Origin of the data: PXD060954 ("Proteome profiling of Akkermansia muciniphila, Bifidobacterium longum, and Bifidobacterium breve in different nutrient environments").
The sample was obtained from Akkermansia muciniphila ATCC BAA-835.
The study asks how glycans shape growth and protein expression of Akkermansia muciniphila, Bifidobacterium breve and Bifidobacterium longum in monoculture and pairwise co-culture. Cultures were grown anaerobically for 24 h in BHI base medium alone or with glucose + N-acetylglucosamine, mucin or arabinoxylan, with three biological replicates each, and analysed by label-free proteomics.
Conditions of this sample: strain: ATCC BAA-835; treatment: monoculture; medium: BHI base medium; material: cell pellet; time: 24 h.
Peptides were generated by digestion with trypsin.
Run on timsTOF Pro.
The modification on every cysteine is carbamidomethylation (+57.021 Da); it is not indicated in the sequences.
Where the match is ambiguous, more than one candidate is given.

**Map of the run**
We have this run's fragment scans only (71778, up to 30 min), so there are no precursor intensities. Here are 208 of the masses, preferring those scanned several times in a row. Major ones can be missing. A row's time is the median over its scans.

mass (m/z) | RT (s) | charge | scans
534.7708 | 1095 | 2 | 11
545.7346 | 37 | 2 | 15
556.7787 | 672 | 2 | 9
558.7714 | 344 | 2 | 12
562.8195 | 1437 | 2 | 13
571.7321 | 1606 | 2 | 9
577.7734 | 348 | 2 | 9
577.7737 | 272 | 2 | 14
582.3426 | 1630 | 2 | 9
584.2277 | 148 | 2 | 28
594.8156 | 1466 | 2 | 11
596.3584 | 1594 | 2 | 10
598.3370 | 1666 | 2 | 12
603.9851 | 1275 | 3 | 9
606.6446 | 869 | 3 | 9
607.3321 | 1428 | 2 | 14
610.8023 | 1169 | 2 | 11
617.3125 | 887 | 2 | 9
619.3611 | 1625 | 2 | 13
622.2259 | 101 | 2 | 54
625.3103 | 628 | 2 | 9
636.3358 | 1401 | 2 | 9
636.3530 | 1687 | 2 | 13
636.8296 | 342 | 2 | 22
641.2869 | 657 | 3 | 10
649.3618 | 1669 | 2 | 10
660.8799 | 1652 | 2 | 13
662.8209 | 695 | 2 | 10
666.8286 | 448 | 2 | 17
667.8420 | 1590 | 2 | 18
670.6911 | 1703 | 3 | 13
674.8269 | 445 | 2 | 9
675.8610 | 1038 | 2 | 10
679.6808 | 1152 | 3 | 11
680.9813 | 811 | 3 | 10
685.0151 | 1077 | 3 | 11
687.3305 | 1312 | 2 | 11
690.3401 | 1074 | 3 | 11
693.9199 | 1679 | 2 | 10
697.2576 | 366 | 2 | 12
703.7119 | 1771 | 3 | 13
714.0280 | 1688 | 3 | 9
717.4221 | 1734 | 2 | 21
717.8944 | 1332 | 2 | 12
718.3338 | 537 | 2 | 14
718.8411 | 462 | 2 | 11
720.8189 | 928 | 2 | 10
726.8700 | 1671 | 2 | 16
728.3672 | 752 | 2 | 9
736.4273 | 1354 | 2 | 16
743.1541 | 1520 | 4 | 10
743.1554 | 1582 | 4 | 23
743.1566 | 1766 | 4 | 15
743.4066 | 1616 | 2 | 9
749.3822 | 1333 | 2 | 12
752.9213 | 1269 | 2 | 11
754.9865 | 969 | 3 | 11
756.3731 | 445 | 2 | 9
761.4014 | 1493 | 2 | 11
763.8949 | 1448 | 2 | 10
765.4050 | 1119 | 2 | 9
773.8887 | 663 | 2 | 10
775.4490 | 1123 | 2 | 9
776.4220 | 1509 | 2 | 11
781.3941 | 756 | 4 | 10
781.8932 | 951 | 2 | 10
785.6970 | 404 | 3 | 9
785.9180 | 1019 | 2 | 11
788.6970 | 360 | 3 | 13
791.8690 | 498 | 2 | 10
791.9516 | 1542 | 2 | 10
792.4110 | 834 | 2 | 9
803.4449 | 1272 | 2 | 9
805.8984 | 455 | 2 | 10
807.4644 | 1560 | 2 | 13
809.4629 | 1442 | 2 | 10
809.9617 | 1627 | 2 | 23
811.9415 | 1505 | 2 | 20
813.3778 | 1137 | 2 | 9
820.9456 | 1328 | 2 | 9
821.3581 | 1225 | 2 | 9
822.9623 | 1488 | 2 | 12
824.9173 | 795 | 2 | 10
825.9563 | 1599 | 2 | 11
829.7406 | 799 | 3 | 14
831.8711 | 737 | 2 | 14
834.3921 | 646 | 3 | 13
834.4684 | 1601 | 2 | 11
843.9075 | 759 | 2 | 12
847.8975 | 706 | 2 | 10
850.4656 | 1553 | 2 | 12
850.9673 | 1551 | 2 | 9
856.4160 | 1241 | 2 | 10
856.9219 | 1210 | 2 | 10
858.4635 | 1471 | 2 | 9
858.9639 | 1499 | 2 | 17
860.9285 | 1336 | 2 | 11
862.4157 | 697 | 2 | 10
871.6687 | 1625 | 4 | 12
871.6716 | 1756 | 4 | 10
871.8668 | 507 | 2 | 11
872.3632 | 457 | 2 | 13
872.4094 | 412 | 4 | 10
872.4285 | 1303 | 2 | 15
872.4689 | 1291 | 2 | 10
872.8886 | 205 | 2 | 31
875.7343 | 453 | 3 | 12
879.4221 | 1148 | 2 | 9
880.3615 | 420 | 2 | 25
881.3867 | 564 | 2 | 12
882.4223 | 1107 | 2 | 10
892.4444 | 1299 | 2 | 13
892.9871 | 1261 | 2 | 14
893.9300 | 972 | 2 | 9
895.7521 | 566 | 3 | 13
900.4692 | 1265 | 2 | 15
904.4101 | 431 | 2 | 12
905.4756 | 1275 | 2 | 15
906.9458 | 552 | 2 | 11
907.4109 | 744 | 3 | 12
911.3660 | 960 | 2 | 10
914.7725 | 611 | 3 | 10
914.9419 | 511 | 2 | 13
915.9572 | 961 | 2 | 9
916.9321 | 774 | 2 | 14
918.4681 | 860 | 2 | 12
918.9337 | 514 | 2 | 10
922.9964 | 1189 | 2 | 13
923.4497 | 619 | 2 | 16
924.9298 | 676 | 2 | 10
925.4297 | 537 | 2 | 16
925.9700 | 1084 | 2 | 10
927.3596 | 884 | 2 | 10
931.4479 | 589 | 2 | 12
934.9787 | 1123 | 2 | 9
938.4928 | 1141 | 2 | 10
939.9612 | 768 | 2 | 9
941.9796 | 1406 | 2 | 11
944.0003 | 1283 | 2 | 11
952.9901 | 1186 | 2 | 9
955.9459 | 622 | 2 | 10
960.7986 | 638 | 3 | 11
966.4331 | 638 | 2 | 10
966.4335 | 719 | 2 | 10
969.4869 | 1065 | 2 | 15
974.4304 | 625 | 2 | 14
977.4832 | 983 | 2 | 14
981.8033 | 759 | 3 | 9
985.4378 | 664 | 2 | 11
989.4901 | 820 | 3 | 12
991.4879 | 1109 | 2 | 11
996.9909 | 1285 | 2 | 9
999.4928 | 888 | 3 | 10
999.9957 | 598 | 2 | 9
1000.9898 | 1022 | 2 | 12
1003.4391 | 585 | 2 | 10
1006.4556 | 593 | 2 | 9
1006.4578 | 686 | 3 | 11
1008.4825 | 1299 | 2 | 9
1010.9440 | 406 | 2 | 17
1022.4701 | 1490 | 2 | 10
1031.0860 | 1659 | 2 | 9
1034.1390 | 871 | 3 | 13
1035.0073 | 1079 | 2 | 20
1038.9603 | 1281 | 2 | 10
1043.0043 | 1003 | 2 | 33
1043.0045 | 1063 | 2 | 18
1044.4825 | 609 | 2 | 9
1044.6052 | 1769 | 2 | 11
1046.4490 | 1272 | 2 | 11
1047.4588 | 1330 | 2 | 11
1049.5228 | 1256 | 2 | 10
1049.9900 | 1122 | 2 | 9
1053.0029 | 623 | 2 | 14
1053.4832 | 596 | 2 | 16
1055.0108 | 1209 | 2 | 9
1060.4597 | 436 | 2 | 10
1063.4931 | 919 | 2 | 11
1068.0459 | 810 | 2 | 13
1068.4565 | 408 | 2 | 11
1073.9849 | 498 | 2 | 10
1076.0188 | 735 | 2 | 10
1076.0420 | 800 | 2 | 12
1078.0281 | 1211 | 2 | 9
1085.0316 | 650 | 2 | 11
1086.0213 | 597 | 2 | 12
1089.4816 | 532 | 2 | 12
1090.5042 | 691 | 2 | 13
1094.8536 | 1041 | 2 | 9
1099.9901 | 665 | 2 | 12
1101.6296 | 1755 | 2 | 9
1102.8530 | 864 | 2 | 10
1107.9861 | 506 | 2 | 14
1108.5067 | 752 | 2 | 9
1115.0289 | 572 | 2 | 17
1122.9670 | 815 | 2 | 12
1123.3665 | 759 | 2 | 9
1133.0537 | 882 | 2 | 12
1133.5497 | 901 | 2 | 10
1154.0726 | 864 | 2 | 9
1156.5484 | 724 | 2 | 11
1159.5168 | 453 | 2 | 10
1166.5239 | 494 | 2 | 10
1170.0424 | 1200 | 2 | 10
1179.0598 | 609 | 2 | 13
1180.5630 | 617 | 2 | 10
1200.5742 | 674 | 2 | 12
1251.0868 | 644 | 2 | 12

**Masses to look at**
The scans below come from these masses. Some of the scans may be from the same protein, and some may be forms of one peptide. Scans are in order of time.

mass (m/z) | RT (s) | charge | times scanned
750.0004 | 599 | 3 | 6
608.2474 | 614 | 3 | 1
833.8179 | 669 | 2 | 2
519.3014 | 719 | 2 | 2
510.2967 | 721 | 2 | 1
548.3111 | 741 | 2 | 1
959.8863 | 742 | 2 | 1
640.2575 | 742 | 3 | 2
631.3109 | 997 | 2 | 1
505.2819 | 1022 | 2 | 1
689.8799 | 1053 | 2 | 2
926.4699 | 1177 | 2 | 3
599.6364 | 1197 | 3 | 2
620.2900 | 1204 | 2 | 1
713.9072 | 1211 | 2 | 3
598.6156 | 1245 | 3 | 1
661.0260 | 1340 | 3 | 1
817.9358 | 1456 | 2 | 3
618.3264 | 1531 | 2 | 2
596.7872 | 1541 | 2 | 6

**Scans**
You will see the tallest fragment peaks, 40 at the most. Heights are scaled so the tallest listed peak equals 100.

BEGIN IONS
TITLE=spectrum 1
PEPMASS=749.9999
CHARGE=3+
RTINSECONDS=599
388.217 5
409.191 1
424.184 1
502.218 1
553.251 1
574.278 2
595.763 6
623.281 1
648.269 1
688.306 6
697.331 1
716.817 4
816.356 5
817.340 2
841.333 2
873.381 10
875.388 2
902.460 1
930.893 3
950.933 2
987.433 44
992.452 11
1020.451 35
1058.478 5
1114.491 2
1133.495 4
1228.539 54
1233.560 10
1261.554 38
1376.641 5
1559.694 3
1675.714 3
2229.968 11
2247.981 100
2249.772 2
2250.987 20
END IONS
Suggested sequence: none found

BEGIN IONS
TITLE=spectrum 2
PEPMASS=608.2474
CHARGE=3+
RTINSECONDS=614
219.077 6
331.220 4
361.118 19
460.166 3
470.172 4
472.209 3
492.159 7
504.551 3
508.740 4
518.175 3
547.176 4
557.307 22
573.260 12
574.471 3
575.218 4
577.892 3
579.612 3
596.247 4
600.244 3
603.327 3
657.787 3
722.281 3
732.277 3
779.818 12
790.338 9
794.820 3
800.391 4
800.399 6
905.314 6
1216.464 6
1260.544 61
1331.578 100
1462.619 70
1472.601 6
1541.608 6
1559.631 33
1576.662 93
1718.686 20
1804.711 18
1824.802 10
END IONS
Suggested sequence: DMNMADETDGADPERR
ID confidence: near certain, 99%
Lower-ranked matches: none close
Ion assignments: a2 = 219.077 | y2 = 331.220 | b3 = 361.118 | b4 = 492.159 | y9 2+ = 508.740 | y10 2+ = 573.260 | y7 = 800.399 | y11 = 1260.544 | y12 = 1331.578 | y13 = 1462.619 | y14-NH3 = 1559.631 | y14 = 1576.662

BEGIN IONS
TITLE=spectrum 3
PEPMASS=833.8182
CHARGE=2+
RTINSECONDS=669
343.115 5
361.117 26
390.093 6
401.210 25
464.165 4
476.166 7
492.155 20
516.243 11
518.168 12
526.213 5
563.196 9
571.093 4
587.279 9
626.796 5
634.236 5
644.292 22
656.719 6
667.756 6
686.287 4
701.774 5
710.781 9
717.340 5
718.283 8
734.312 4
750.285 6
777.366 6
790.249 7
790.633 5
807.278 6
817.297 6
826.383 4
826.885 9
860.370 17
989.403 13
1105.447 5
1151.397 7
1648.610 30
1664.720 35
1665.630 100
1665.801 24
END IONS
Compared with scan 2, the neutral mass is about 156.10 Da lighter. The peaks in common include scan 2's b3 and b4. Moved by the same mass: scan 2's y7 to 644.292 (y6 here).
Suggested sequence: DMNMADETDGADPER
ID confidence: near certain, 99%
Lower-ranked matches: none close
Ion assignments: b3 = 361.117 | y3 = 401.210 | b4 = 492.155 | y4 = 516.243 | b5 = 563.196 | y5 = 587.279 | y6 = 644.292 | y13-H2O 2+ = 701.774 | y13 2+ = 710.781 | b7-NH3 = 790.249 | b7 = 807.278 | y8 = 860.370 | y9 = 989.403 | b11 = 1151.397

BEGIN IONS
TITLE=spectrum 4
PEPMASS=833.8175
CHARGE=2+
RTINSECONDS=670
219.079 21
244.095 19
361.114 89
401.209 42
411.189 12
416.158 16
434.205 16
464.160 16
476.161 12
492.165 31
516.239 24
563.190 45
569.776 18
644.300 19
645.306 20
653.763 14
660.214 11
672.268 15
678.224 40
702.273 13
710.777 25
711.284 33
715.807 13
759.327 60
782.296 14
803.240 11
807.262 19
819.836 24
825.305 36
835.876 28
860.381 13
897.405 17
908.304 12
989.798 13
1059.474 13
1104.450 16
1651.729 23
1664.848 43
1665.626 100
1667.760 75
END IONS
Same precursor as scan 3 and at about the same time. The peaks in common include scan 3's b4, b5, b7, y3, y4, y6, y8 and y13 2+.
Suggested sequence: DMNMADETDGADPER
ID confidence: near certain, 99%
Lower-ranked matches: none close
Ion assignments: a2 = 219.079 | b3 = 361.114 | y3 = 401.209 | a4 = 464.160 | b4 = 492.165 | y4 = 516.239 | b5 = 563.190 | y6 = 644.300 | y12 2+ = 653.763 | b6-H2O = 660.214 | b6 = 678.224 | y13-NH3 2+ = 702.273 | y13 2+ = 710.777 | y13 2+ 13C = 711.284 | y7 = 759.327 | b7 = 807.262 | precursor-NH3 2+ = 825.305 | y8 = 860.381 | b8 = 908.304 | y10 = 1104.450

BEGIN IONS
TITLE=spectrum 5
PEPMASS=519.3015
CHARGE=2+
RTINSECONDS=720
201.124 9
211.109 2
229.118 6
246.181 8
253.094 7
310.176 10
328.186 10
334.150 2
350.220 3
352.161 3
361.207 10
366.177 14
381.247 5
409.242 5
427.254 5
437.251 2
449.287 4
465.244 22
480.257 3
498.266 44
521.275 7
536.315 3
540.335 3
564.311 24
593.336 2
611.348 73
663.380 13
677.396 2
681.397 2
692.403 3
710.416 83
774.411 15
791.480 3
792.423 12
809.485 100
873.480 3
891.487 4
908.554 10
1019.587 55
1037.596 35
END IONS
Suggested sequence: EVVVLHDVK
ID confidence: near certain, 99%
Lower-ranked matches: none close
Ion assignments: a2 = 201.124 | b2-H2O = 211.109 | b2 = 229.118 | y2 = 246.181 | HD internal = 253.094 | b3-H2O = 310.176 | b3 = 328.186 | VLH internal = 350.220 | HDV internal = 352.161 | y3 = 361.207 | LHD internal = 366.177 | b4-H2O = 409.242 | b4 = 427.254 | VVLH internal = 449.287 | VLHD internal = 465.244 | y4-H2O = 480.257 | y4 = 498.266 | b5 = 540.335 | y5-H2O = 593.336 | y5 = 611.348 | b6 = 677.396 | y6-H2O = 692.403 | y6 = 710.416 | b7-H2O = 774.411 | y7-H2O = 791.480 | b7 = 792.423 | y7 = 809.485 | b8-H2O = 873.480 | b8 = 891.487 | y8 = 908.554 | precursor = 1037.596

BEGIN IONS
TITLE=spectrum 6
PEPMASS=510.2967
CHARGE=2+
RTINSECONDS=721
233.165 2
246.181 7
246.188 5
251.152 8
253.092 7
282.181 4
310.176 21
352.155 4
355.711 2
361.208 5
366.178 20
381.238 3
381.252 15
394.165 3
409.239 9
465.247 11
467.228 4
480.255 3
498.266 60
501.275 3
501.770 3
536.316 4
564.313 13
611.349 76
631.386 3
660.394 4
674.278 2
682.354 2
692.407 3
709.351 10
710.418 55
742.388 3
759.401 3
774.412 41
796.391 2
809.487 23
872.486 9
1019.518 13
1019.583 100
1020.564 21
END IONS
Compared with scan 5, the neutral mass is about 18.01 Da lighter. The peaks in common include scan 5's y2, y3, y4, y5, y6 and y7. Moved by the same mass: that scan's b3 to 310.176, b4 to 409.239, b7 to 774.412.
Suggested sequence: [Glu->pyro-Glu]-EVVVLHDVK
ID confidence: likely, 70%
Lower-ranked matches: none close
Ion assignments: y2 = 246.181 | LH internal = 251.152 | HD internal = 253.092 | a3 = 282.181 | b3 = 310.176 | y6 2+ = 355.711 | y3 = 361.208 | LHD internal = 366.178 | a4 = 381.252 | b4 = 409.239 | VLHD internal = 465.247 | y4-H2O = 480.255 | y4 = 498.266 | y5 = 611.349 | y6-H2O = 692.407 | y6 = 710.418 | b7 = 774.412 | y7 = 809.487 | precursor = 1019.583

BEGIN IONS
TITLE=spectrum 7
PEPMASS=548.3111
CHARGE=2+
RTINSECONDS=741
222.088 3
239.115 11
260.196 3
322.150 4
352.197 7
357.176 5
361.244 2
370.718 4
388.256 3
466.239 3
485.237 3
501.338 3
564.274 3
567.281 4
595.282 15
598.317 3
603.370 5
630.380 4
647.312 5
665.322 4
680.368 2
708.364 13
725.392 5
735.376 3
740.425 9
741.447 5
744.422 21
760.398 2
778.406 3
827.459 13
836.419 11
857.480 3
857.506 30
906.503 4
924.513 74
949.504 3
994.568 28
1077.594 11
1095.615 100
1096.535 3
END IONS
Suggested sequence: THLNELQLK
ID confidence: near certain, 99%
Lower-ranked matches: none close
Ion assignments: b2 = 239.115 | y2 = 260.196 | b3 = 352.197 | LNE internal = 357.176 | y3 = 388.256 | b4 = 466.239 | NELQ internal = 485.237 | y4 = 501.338 | b5 = 595.282 | y5 = 630.380 | a6 = 680.368 | b6 = 708.364 | y6 = 744.422 | b7 = 836.419 | y7 = 857.506 | b8 = 949.504 | y8 = 994.568 | precursor = 1095.615
Likely co-fragmented peptide: GIPSHIETLK (2+, m/z 547.81): y3 = 361.244 | y5 = 603.370 | y6 = 740.425 | y7 = 827.459 | y8 = 924.513

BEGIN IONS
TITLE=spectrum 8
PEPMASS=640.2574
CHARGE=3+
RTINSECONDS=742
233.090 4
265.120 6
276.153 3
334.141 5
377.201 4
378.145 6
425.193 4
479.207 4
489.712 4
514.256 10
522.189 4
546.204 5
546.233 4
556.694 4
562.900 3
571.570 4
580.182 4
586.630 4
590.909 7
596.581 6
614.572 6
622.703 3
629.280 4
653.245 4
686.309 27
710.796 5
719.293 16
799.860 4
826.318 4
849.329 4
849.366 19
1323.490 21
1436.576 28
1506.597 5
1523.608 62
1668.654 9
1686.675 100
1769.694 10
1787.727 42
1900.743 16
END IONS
Suggested sequence: MTYSLDDDEYGDHTEK
ID confidence: near certain, 99%
Lower-ranked matches: none close
Ion assignments: y2 = 276.153 | y3 = 377.201 | b3-H2O = 378.145 | y7 2+ = 425.193 | y8 2+ = 489.712 | y4 = 514.256 | y15 3+ = 596.581 | y5 = 629.280 | y11-H2O 2+ = 653.245 | y6 = 686.309 | b7 = 826.318 | y7 = 849.366 | y11 = 1323.490 | y12 = 1436.576 | y13-NH3 = 1506.597 | y13 = 1523.608 | y14-H2O = 1668.654 | y14 = 1686.675 | y15-H2O = 1769.694 | y15 = 1787.727

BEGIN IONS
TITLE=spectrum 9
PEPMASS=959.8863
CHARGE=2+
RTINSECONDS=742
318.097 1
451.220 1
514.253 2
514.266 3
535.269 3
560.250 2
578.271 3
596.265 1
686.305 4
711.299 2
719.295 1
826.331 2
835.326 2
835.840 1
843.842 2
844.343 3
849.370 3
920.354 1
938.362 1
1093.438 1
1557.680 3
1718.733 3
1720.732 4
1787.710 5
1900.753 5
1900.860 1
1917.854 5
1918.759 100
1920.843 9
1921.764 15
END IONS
Same neutral mass as scan 8, at another charge and at about the same time. Shared peaks include scan 8's b7, y4, y6, y7 and y15.
Suggested sequence: MTYSLDDDEYGDHTEK
ID confidence: near certain, 99%
Lower-ranked matches: none close
Ion assignments: y4 = 514.266 | b5-H2O = 578.271 | b5 = 596.265 | y6 = 686.305 | b6 = 711.299 | b7 = 826.331 | y14-NH3 2+ = 835.326 | y14 2+ = 843.842 | y14 2+ 13C = 844.343 | y7 = 849.370 | y9 = 1093.438 | y15 = 1787.710 | precursor = 1918.759

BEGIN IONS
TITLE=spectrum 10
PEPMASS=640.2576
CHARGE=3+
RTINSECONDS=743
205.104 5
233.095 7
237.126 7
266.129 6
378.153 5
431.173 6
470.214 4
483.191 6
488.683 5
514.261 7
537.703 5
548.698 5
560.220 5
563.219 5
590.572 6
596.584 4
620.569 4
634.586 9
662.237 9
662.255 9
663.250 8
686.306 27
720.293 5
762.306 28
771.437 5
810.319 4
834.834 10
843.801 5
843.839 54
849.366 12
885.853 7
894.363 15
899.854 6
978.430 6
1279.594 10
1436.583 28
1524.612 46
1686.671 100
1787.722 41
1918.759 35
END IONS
The same precursor as scan 8 and at about the same time. Shared peaks include scan 8's y4, y6, y7, y12, y14 and y15.
Suggested sequence: MTYSLDDDEYGDHTEK
ID confidence: near certain, 99%
Lower-ranked matches: none close
Ion assignments: a2 = 205.104 | b2 = 233.095 | b3-H2O = 378.153 | b4 = 483.191 | y4 = 514.261 | precursor-NH3 3+ = 634.586 | y11 2+ = 662.255 | y6 = 686.306 | y13 2+ = 762.306 | y14-H2O 2+ = 834.834 | y14 2+ = 843.839 | y7 = 849.366 | y15-NH3 2+ = 885.853 | y15 2+ = 894.363 | y12 = 1436.583 | y14 = 1686.671 | y15 = 1787.722 | precursor = 1918.759

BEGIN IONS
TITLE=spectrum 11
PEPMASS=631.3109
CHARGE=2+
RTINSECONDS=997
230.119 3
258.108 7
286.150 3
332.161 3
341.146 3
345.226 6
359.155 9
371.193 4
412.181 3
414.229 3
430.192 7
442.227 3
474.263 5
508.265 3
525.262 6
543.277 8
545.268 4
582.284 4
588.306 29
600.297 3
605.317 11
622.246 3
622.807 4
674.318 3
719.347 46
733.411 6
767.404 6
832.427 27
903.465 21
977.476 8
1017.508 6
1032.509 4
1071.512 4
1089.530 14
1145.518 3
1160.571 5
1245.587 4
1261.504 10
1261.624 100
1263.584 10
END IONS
Suggested sequence: TAGEALMNELGR
ID confidence: near certain, 99%
Lower-ranked matches: none close
Ion assignments: AGE internal = 258.108 | b4-H2O = 341.146 | y3 = 345.226 | b4 = 359.155 | GEAL internal = 371.193 | b5-H2O = 412.181 | b5 = 430.192 | y4 = 474.263 | b6-H2O = 525.262 | b6 = 543.277 | y10 2+ = 545.268 | y5 = 588.306 | b7 = 674.318 | y6 = 719.347 | y7 = 832.427 | y8 = 903.465 | y9 = 1032.509 | y10-H2O = 1071.512 | y10 = 1089.530 | y11 = 1160.571
Likely co-fragmented peptide: VWEDKPWFR (2+, m/z 631.82): y3 = 508.265 | y4 = 605.317 | y5 = 733.411 | y7 = 977.476

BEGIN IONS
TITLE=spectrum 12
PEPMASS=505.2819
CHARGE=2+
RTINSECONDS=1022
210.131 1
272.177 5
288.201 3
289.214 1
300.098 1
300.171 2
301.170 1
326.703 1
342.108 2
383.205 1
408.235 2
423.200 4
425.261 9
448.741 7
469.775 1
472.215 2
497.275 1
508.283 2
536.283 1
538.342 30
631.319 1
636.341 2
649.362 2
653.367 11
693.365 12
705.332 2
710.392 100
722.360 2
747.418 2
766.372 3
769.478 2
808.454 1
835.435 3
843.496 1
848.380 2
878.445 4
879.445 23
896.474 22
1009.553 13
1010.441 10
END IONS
Suggested sequence: LWGDLHLR
ID confidence: near certain, 99%
Lower-ranked matches: none close
Ion assignments: a2 = 272.177 | y2 = 288.201 | b2 = 300.171 | y3-NH3 = 408.235 | GDLH internal = 423.200 | y3 = 425.261 | y7 2+ = 448.741 | b4 = 472.215 | y4 = 538.342 | y5-NH3 = 636.341 | y5 = 653.367 | y6-NH3 = 693.365 | y6 = 710.392 | b6 = 722.360 | b7 = 835.435 | y7-NH3 = 879.445 | y7 = 896.474 | precursor = 1009.553

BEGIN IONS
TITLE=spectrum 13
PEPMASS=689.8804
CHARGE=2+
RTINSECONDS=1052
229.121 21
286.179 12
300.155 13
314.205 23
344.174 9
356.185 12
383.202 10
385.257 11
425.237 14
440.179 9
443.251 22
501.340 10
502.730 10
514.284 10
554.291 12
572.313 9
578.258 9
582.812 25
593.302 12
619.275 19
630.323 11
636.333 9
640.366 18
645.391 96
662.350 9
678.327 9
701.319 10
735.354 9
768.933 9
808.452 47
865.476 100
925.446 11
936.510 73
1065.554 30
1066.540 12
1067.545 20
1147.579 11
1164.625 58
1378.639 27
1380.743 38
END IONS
Suggested sequence: TLVEAGYGSQLLK
ID confidence: near certain, 99%
Lower-ranked matches: none close
Ion assignments: VEA internal = 300.155 | b3 = 314.205 | b4-H2O = 425.237 | b4 = 443.251 | y4 = 501.340 | b5 = 514.284 | y11 2+ = 582.812 | y6 = 645.391 | y7 = 808.452 | y8 = 865.476 | y9 = 936.510 | y10 = 1065.554 | y11-NH3 = 1147.579 | y11 = 1164.625

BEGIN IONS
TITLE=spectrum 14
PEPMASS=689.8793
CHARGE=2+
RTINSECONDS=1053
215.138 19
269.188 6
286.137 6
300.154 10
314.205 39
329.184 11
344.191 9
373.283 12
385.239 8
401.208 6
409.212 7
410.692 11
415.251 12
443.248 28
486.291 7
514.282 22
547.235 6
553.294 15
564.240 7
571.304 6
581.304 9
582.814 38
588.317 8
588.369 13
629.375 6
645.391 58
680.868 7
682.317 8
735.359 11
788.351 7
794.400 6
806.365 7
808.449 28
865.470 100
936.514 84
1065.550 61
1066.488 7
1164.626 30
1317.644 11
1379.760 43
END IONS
Same precursor as scan 13 and at about the same time. The peaks in common include that scan's b5, y6, y7, y8, y9, y10, y11 and y11 2+.
Suggested sequence: TLVEAGYGSQLLK
ID confidence: near certain, 99%
Lower-ranked matches: none close
Ion assignments: b2 = 215.138 | VEA internal = 300.154 | b3 = 314.205 | y3 = 373.283 | a4 = 415.251 | b4 = 443.248 | a5 = 486.291 | b5 = 514.282 | b6-H2O = 553.294 | b6 = 571.304 | y11 2+ = 582.814 | y5 = 588.369 | y6 = 645.391 | precursor-H2O 2+ = 680.868 | y7 = 808.449 | y8 = 865.470 | y9 = 936.514 | y10 = 1065.550 | y11 = 1164.626

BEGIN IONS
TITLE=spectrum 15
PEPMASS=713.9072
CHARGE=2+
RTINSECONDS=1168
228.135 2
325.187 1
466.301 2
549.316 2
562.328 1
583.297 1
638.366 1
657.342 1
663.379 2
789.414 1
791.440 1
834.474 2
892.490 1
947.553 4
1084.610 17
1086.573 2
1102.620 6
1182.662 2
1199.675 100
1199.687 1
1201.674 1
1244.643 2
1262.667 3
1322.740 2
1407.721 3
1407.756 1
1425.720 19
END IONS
Suggested sequence: none found

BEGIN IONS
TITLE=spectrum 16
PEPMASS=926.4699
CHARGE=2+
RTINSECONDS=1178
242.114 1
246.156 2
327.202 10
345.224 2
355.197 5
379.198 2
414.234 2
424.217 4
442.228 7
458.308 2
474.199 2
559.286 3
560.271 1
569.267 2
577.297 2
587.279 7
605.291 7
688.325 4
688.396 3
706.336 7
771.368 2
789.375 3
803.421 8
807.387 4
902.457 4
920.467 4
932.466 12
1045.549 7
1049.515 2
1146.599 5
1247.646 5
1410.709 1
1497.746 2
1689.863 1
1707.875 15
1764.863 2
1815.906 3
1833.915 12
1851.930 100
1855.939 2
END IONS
Suggested sequence: SGPISYTTLEDTELVAR
ID confidence: near certain, 99%
Lower-ranked matches: none close
Ion assignments: b3 = 242.114 | y2 = 246.156 | a4 = 327.202 | y3 = 345.224 | b4 = 355.197 | a5 = 414.234 | b5-H2O = 424.217 | b5 = 442.228 | y4 = 458.308 | a6 = 577.297 | b6-H2O = 587.279 | b6 = 605.291 | b7-H2O = 688.325 | y6 = 688.396 | b7 = 706.336 | b8-H2O = 789.375 | y7 = 803.421 | b8 = 807.387 | b9-H2O = 902.457 | b9 = 920.467 | y8 = 932.466 | y9 = 1045.549 | b10 = 1049.515 | y10 = 1146.599 | y11 = 1247.646 | y12 = 1410.709 | y13 = 1497.746 | y15-H2O = 1689.863 | y15 = 1707.875 | precursor = 1851.930

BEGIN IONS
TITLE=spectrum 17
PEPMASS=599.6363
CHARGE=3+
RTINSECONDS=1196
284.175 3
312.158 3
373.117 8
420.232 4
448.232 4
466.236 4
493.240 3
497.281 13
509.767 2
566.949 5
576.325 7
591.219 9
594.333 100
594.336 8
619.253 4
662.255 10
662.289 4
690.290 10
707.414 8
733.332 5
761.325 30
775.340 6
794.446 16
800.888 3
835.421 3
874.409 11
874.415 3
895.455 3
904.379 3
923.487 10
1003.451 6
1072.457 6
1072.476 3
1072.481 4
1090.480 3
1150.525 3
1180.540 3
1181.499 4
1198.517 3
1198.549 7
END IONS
Suggested sequence: VPCDFAALESLPGVGHK
ID confidence: near certain, 98%
Lower-ranked matches: none close
Ion assignments: y2 = 284.175 | PCD internal = 373.117 | y5 = 497.281 | PCDFA internal = 591.219 | y6 = 594.336 | b5 = 619.253 | PCDFAA internal = 662.255 | a6 = 662.289 | b6 = 690.290 | y7 = 707.414 | a7 = 733.332 | b7 = 761.325 | y8 = 794.446 | y15 2+ = 800.888 | b8 = 874.415 | y9 = 923.487 | b9 = 1003.451 | b10-H2O = 1072.476 | b10 = 1090.480

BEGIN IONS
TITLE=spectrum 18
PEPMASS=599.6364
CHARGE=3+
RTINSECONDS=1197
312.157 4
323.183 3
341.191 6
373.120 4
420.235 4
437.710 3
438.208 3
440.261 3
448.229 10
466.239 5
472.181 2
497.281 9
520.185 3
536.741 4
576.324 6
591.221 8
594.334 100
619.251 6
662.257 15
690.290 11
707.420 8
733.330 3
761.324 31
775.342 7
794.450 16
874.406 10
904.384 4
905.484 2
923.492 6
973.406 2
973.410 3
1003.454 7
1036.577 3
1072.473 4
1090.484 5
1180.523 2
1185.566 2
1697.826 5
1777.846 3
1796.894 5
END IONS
Same precursor as scan 17 and at about the same time. The peaks in common include scan 17's b8, b9, b10, y5, y6, y7, y8 and y9.
Suggested sequence: VPCDFAALESLPGVGHK
ID confidence: near certain, 99%
Lower-ranked matches: none close
Ion assignments: y3-H2O = 323.183 | y3 = 341.191 | y4 = 440.261 | PGVGH internal = 448.229 | b4 = 472.181 | y5 = 497.281 | PCDF internal = 520.185 | PCDFA internal = 591.221 | y6 = 594.334 | b5 = 619.251 | PCDFAA internal = 662.257 | b6 = 690.290 | y7 = 707.420 | a7 = 733.330 | b7 = 761.324 | y8 = 794.450 | b8 = 874.406 | y9-H2O = 905.484 | y9 = 923.492 | b9 = 1003.454 | y10 = 1036.577 | b10-H2O = 1072.473 | b10 = 1090.484 | b11-H2O = 1185.566 | y16 = 1697.826 | precursor = 1796.894

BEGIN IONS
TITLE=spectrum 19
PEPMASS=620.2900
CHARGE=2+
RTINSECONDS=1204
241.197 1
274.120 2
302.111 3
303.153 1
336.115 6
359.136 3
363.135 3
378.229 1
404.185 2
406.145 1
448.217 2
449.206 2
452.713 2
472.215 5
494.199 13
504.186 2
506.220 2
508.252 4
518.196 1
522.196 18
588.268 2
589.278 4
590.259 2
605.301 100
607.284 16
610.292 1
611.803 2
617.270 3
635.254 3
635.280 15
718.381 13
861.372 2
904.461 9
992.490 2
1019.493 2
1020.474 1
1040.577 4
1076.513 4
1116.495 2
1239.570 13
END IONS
Suggested sequence: YGDWIPGFER
ID confidence: near certain, 99%
Lower-ranked matches: none close
Ion assignments: DW-CO internal = 274.120 | DW internal = 302.111 | y5 2+ = 303.153 | b3 = 336.115 | GDW internal = 359.136 | GDWI internal = 472.215 | a4 = 494.199 | b4-H2O = 504.186 | y4 = 508.252 | b4 = 522.196 | y5-NH3 = 588.268 | y5 = 605.301 | a5 = 607.284 | b5-H2O = 617.270 | b5 = 635.280 | y6 = 718.381 | y7 = 904.461 | y8 = 1019.493 | y9 = 1076.513 | precursor = 1239.570

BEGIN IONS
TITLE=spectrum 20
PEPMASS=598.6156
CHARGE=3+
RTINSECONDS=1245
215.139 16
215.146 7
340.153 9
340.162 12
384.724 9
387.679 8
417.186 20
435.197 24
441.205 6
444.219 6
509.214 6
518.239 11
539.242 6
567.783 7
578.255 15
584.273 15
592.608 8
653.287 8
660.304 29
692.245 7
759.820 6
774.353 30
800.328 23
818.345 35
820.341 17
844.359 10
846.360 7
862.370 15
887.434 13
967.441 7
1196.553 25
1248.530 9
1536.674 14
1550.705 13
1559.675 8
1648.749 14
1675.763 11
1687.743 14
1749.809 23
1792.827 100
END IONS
Suggested sequence: no reliable match

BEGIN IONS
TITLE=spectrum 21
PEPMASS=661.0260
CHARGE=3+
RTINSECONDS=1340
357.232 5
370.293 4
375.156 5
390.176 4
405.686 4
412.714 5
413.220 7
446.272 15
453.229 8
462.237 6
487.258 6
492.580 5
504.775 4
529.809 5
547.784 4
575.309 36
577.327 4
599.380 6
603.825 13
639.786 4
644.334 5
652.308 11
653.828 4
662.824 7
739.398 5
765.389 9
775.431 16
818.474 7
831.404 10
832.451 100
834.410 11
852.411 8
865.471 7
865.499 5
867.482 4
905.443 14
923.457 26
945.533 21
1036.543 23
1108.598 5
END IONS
Suggested sequence: GLNHTEISALLGISEGTLR
ID confidence: near certain, 99%
Lower-ranked matches: none close
Ion assignments: y4 = 446.272 | b9-H2O 2+ = 453.229 | b9 2+ = 462.237 | y10 2+ = 529.809 | y5 = 575.309 | b12 2+ = 603.825 | y6-H2O = 644.334 | b6 = 652.308 | b7 = 765.389 | y7 = 775.431 | y8 = 832.451 | b8-H2O = 834.410 | b8 = 852.411 | b9-H2O = 905.443 | b9 = 923.457 | y9 = 945.533 | b10 = 1036.543

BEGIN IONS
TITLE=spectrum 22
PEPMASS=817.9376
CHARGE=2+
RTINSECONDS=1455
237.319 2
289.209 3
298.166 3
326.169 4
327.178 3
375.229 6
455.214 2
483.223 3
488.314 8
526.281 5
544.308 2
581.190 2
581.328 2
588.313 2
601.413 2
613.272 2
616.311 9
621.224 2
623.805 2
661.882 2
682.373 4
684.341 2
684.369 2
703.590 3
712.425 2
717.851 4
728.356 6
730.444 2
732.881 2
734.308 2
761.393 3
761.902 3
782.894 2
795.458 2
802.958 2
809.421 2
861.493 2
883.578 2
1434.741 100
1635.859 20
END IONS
Suggested sequence: LSPVESYEELLSLR
ID confidence: near certain, 99%
Lower-ranked matches: none close
Ion assignments: PVE internal = 326.169 | y3 = 375.229 | y4 = 488.314 | b5 = 526.281 | y5 = 601.413 | y6-H2O = 712.425 | y6 = 730.444 | y13 2+ = 761.393 | y13 2+ 13C = 761.902 | precursor-NH3 2+ = 809.421 | y12 = 1434.741

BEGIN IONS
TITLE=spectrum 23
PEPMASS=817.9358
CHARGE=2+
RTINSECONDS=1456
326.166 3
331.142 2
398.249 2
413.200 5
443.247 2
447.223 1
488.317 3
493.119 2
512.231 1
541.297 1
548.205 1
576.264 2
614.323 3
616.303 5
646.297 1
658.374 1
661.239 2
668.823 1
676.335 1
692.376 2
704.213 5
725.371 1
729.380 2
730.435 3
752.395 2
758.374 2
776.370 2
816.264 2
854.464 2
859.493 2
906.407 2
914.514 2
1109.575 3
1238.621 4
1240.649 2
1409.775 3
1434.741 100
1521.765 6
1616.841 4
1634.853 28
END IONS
Same precursor as scan 22 and at about the same time. The peaks in common include that scan's y4, y6 and y12.
Suggested sequence: LSPVESYEELLSLR
ID confidence: near certain, 99%
Lower-ranked matches: none close
Ion assignments: PVE internal = 326.166 | SPVE internal = 413.200 | ELLS internal = 443.247 | y4 = 488.317 | PVESY internal = 576.264 | y6 = 730.435 | y13-H2O 2+ = 752.395 | b7-H2O = 758.374 | b7 = 776.370 | y7 = 859.493 | y9 = 1109.575 | y10 = 1238.621 | y12 = 1434.741 | y13 = 1521.765 | precursor = 1634.853

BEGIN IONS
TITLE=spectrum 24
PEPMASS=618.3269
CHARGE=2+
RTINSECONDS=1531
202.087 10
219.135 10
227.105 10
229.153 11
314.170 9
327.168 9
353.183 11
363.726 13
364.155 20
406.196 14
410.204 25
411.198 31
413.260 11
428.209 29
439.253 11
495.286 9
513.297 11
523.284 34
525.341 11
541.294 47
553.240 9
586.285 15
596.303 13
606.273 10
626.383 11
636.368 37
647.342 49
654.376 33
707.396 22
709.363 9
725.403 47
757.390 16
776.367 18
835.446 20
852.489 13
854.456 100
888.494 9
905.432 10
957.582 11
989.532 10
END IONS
Suggested sequence: ELQGLLAEYLS
ID confidence: near certain, 99%
Lower-ranked matches: none close
Ion assignments: y2 = 219.135 | LAE internal = 314.170 | b3-H2O = 353.183 | EYL internal = 406.196 | b4-H2O = 410.204 | b4 = 428.209 | a5 = 513.297 | b5-H2O = 523.284 | b5 = 541.294 | a6 = 626.383 | b6-H2O = 636.368 | b6 = 654.376 | b7-H2O = 707.396 | b8 = 854.456

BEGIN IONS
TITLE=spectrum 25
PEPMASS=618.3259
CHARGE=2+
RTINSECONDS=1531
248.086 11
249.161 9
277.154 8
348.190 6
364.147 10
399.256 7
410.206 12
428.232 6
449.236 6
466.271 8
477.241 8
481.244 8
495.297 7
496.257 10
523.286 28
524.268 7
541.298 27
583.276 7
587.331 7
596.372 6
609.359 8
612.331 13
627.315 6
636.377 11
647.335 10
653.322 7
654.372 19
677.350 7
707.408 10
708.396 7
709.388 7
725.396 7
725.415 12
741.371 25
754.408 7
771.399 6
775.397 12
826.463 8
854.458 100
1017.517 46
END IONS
The same precursor as scan 24 and at about the same time. Shared peaks include scan 24's b5, b6 and b8.
Suggested sequence: ELQGLLAEYLS
ID confidence: near certain, 99%
Lower-ranked matches: none close
Ion assignments: YL internal = 277.154 | AEY internal = 364.147 | b4-H2O = 410.206 | b5-H2O = 523.286 | b5-NH3 = 524.268 | b5 = 541.298 | b6 = 654.372 | y6-H2O = 677.350 | b7-H2O = 707.408 | b7-NH3 = 708.396 | b7 = 725.415 | a8 = 826.463 | b8 = 854.458 | b9 = 1017.517

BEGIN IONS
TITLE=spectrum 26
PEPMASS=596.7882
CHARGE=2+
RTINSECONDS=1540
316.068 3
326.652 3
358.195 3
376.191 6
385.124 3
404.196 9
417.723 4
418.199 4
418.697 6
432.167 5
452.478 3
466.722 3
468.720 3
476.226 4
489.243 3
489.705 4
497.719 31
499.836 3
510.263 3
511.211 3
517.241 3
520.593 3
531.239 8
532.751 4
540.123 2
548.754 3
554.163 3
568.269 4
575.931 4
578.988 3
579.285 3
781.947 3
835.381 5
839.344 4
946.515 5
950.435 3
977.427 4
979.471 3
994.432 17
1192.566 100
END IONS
Suggested sequence: unidentified

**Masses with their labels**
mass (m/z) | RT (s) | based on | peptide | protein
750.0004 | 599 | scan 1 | unassigned | -
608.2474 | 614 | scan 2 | DMNMADETDGADPERR | RNA polymerase, sigma-24 subunit, ECF subfamily (B2UNI5)
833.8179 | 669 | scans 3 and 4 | DMNMADETDGADPER | RNA polymerase, sigma-24 subunit, ECF subfamily (B2UNI5)
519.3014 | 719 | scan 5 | EVVVLHDVK | RNA polymerase, sigma-24 subunit, ECF subfamily (B2UNI5)
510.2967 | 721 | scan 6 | [Glu->pyro-Glu]-EVVVLHDVK (uncertain) | RNA polymerase, sigma-24 subunit, ECF subfamily (B2UNI5), if the peptide is right
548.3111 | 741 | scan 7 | THLNELQLK | RNA polymerase, sigma-24 subunit, ECF subfamily (B2UNI5)
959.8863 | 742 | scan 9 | MTYSLDDDEYGDHTEK | RNA polymerase, sigma-24 subunit, ECF subfamily (B2UNI5)
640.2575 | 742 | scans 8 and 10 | MTYSLDDDEYGDHTEK | RNA polymerase, sigma-24 subunit, ECF subfamily (B2UNI5)
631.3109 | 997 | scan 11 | TAGEALMNELGR | Uncharacterized protein (B2UMC5)
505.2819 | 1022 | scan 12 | LWGDLHLR | nth
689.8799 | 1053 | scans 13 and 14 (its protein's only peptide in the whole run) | TLVEAGYGSQLLK | DUF218 domain-containing protein (B2UMN5) (rests on one peptide)
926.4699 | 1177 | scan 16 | SGPISYTTLEDTELVAR | RNA polymerase, sigma-24 subunit, ECF subfamily (B2UNI5)
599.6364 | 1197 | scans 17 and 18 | VPCDFAALESLPGVGHK | nth
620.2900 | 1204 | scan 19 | YGDWIPGFER | Uncharacterized protein (B2UMC5)
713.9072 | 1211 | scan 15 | unassigned | -
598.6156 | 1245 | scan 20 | unassigned | -
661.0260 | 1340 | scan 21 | GLNHTEISALLGISEGTLR | RNA polymerase, sigma-24 subunit, ECF subfamily (B2UNI5)
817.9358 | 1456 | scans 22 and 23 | LSPVESYEELLSLR | Uncharacterized protein (B2UMC5)
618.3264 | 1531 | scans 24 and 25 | ELQGLLAEYLS | RNA polymerase, sigma-24 subunit, ECF subfamily (B2UNI5)
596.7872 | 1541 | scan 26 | unassigned | -

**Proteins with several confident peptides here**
- Scans 2, 3, 4, 5, 7, 8, 9, 10, 16, 21, 24 and 25: 8 peptides of RNA polymerase, sigma-24 subunit, ECF subfamily (Amuc_0459, B2UNI5). These scans cover residues 2-18, 99-139, 153-180 and 189-199 of its 199 residues. Scan 6 may belong here too.
- Scans 11, 19, 22 and 23: 3 peptides of Uncharacterized protein (Amuc_0231, B2UMC5). These scans cover residues 47-60, 78-89 and 234-243 of its 418 residues.
- Scans 12, 17 and 18: 2 peptides of Endonuclease III (nth, B2UP17). These scans cover residues 105-121 and 172-179 of its 212 residues.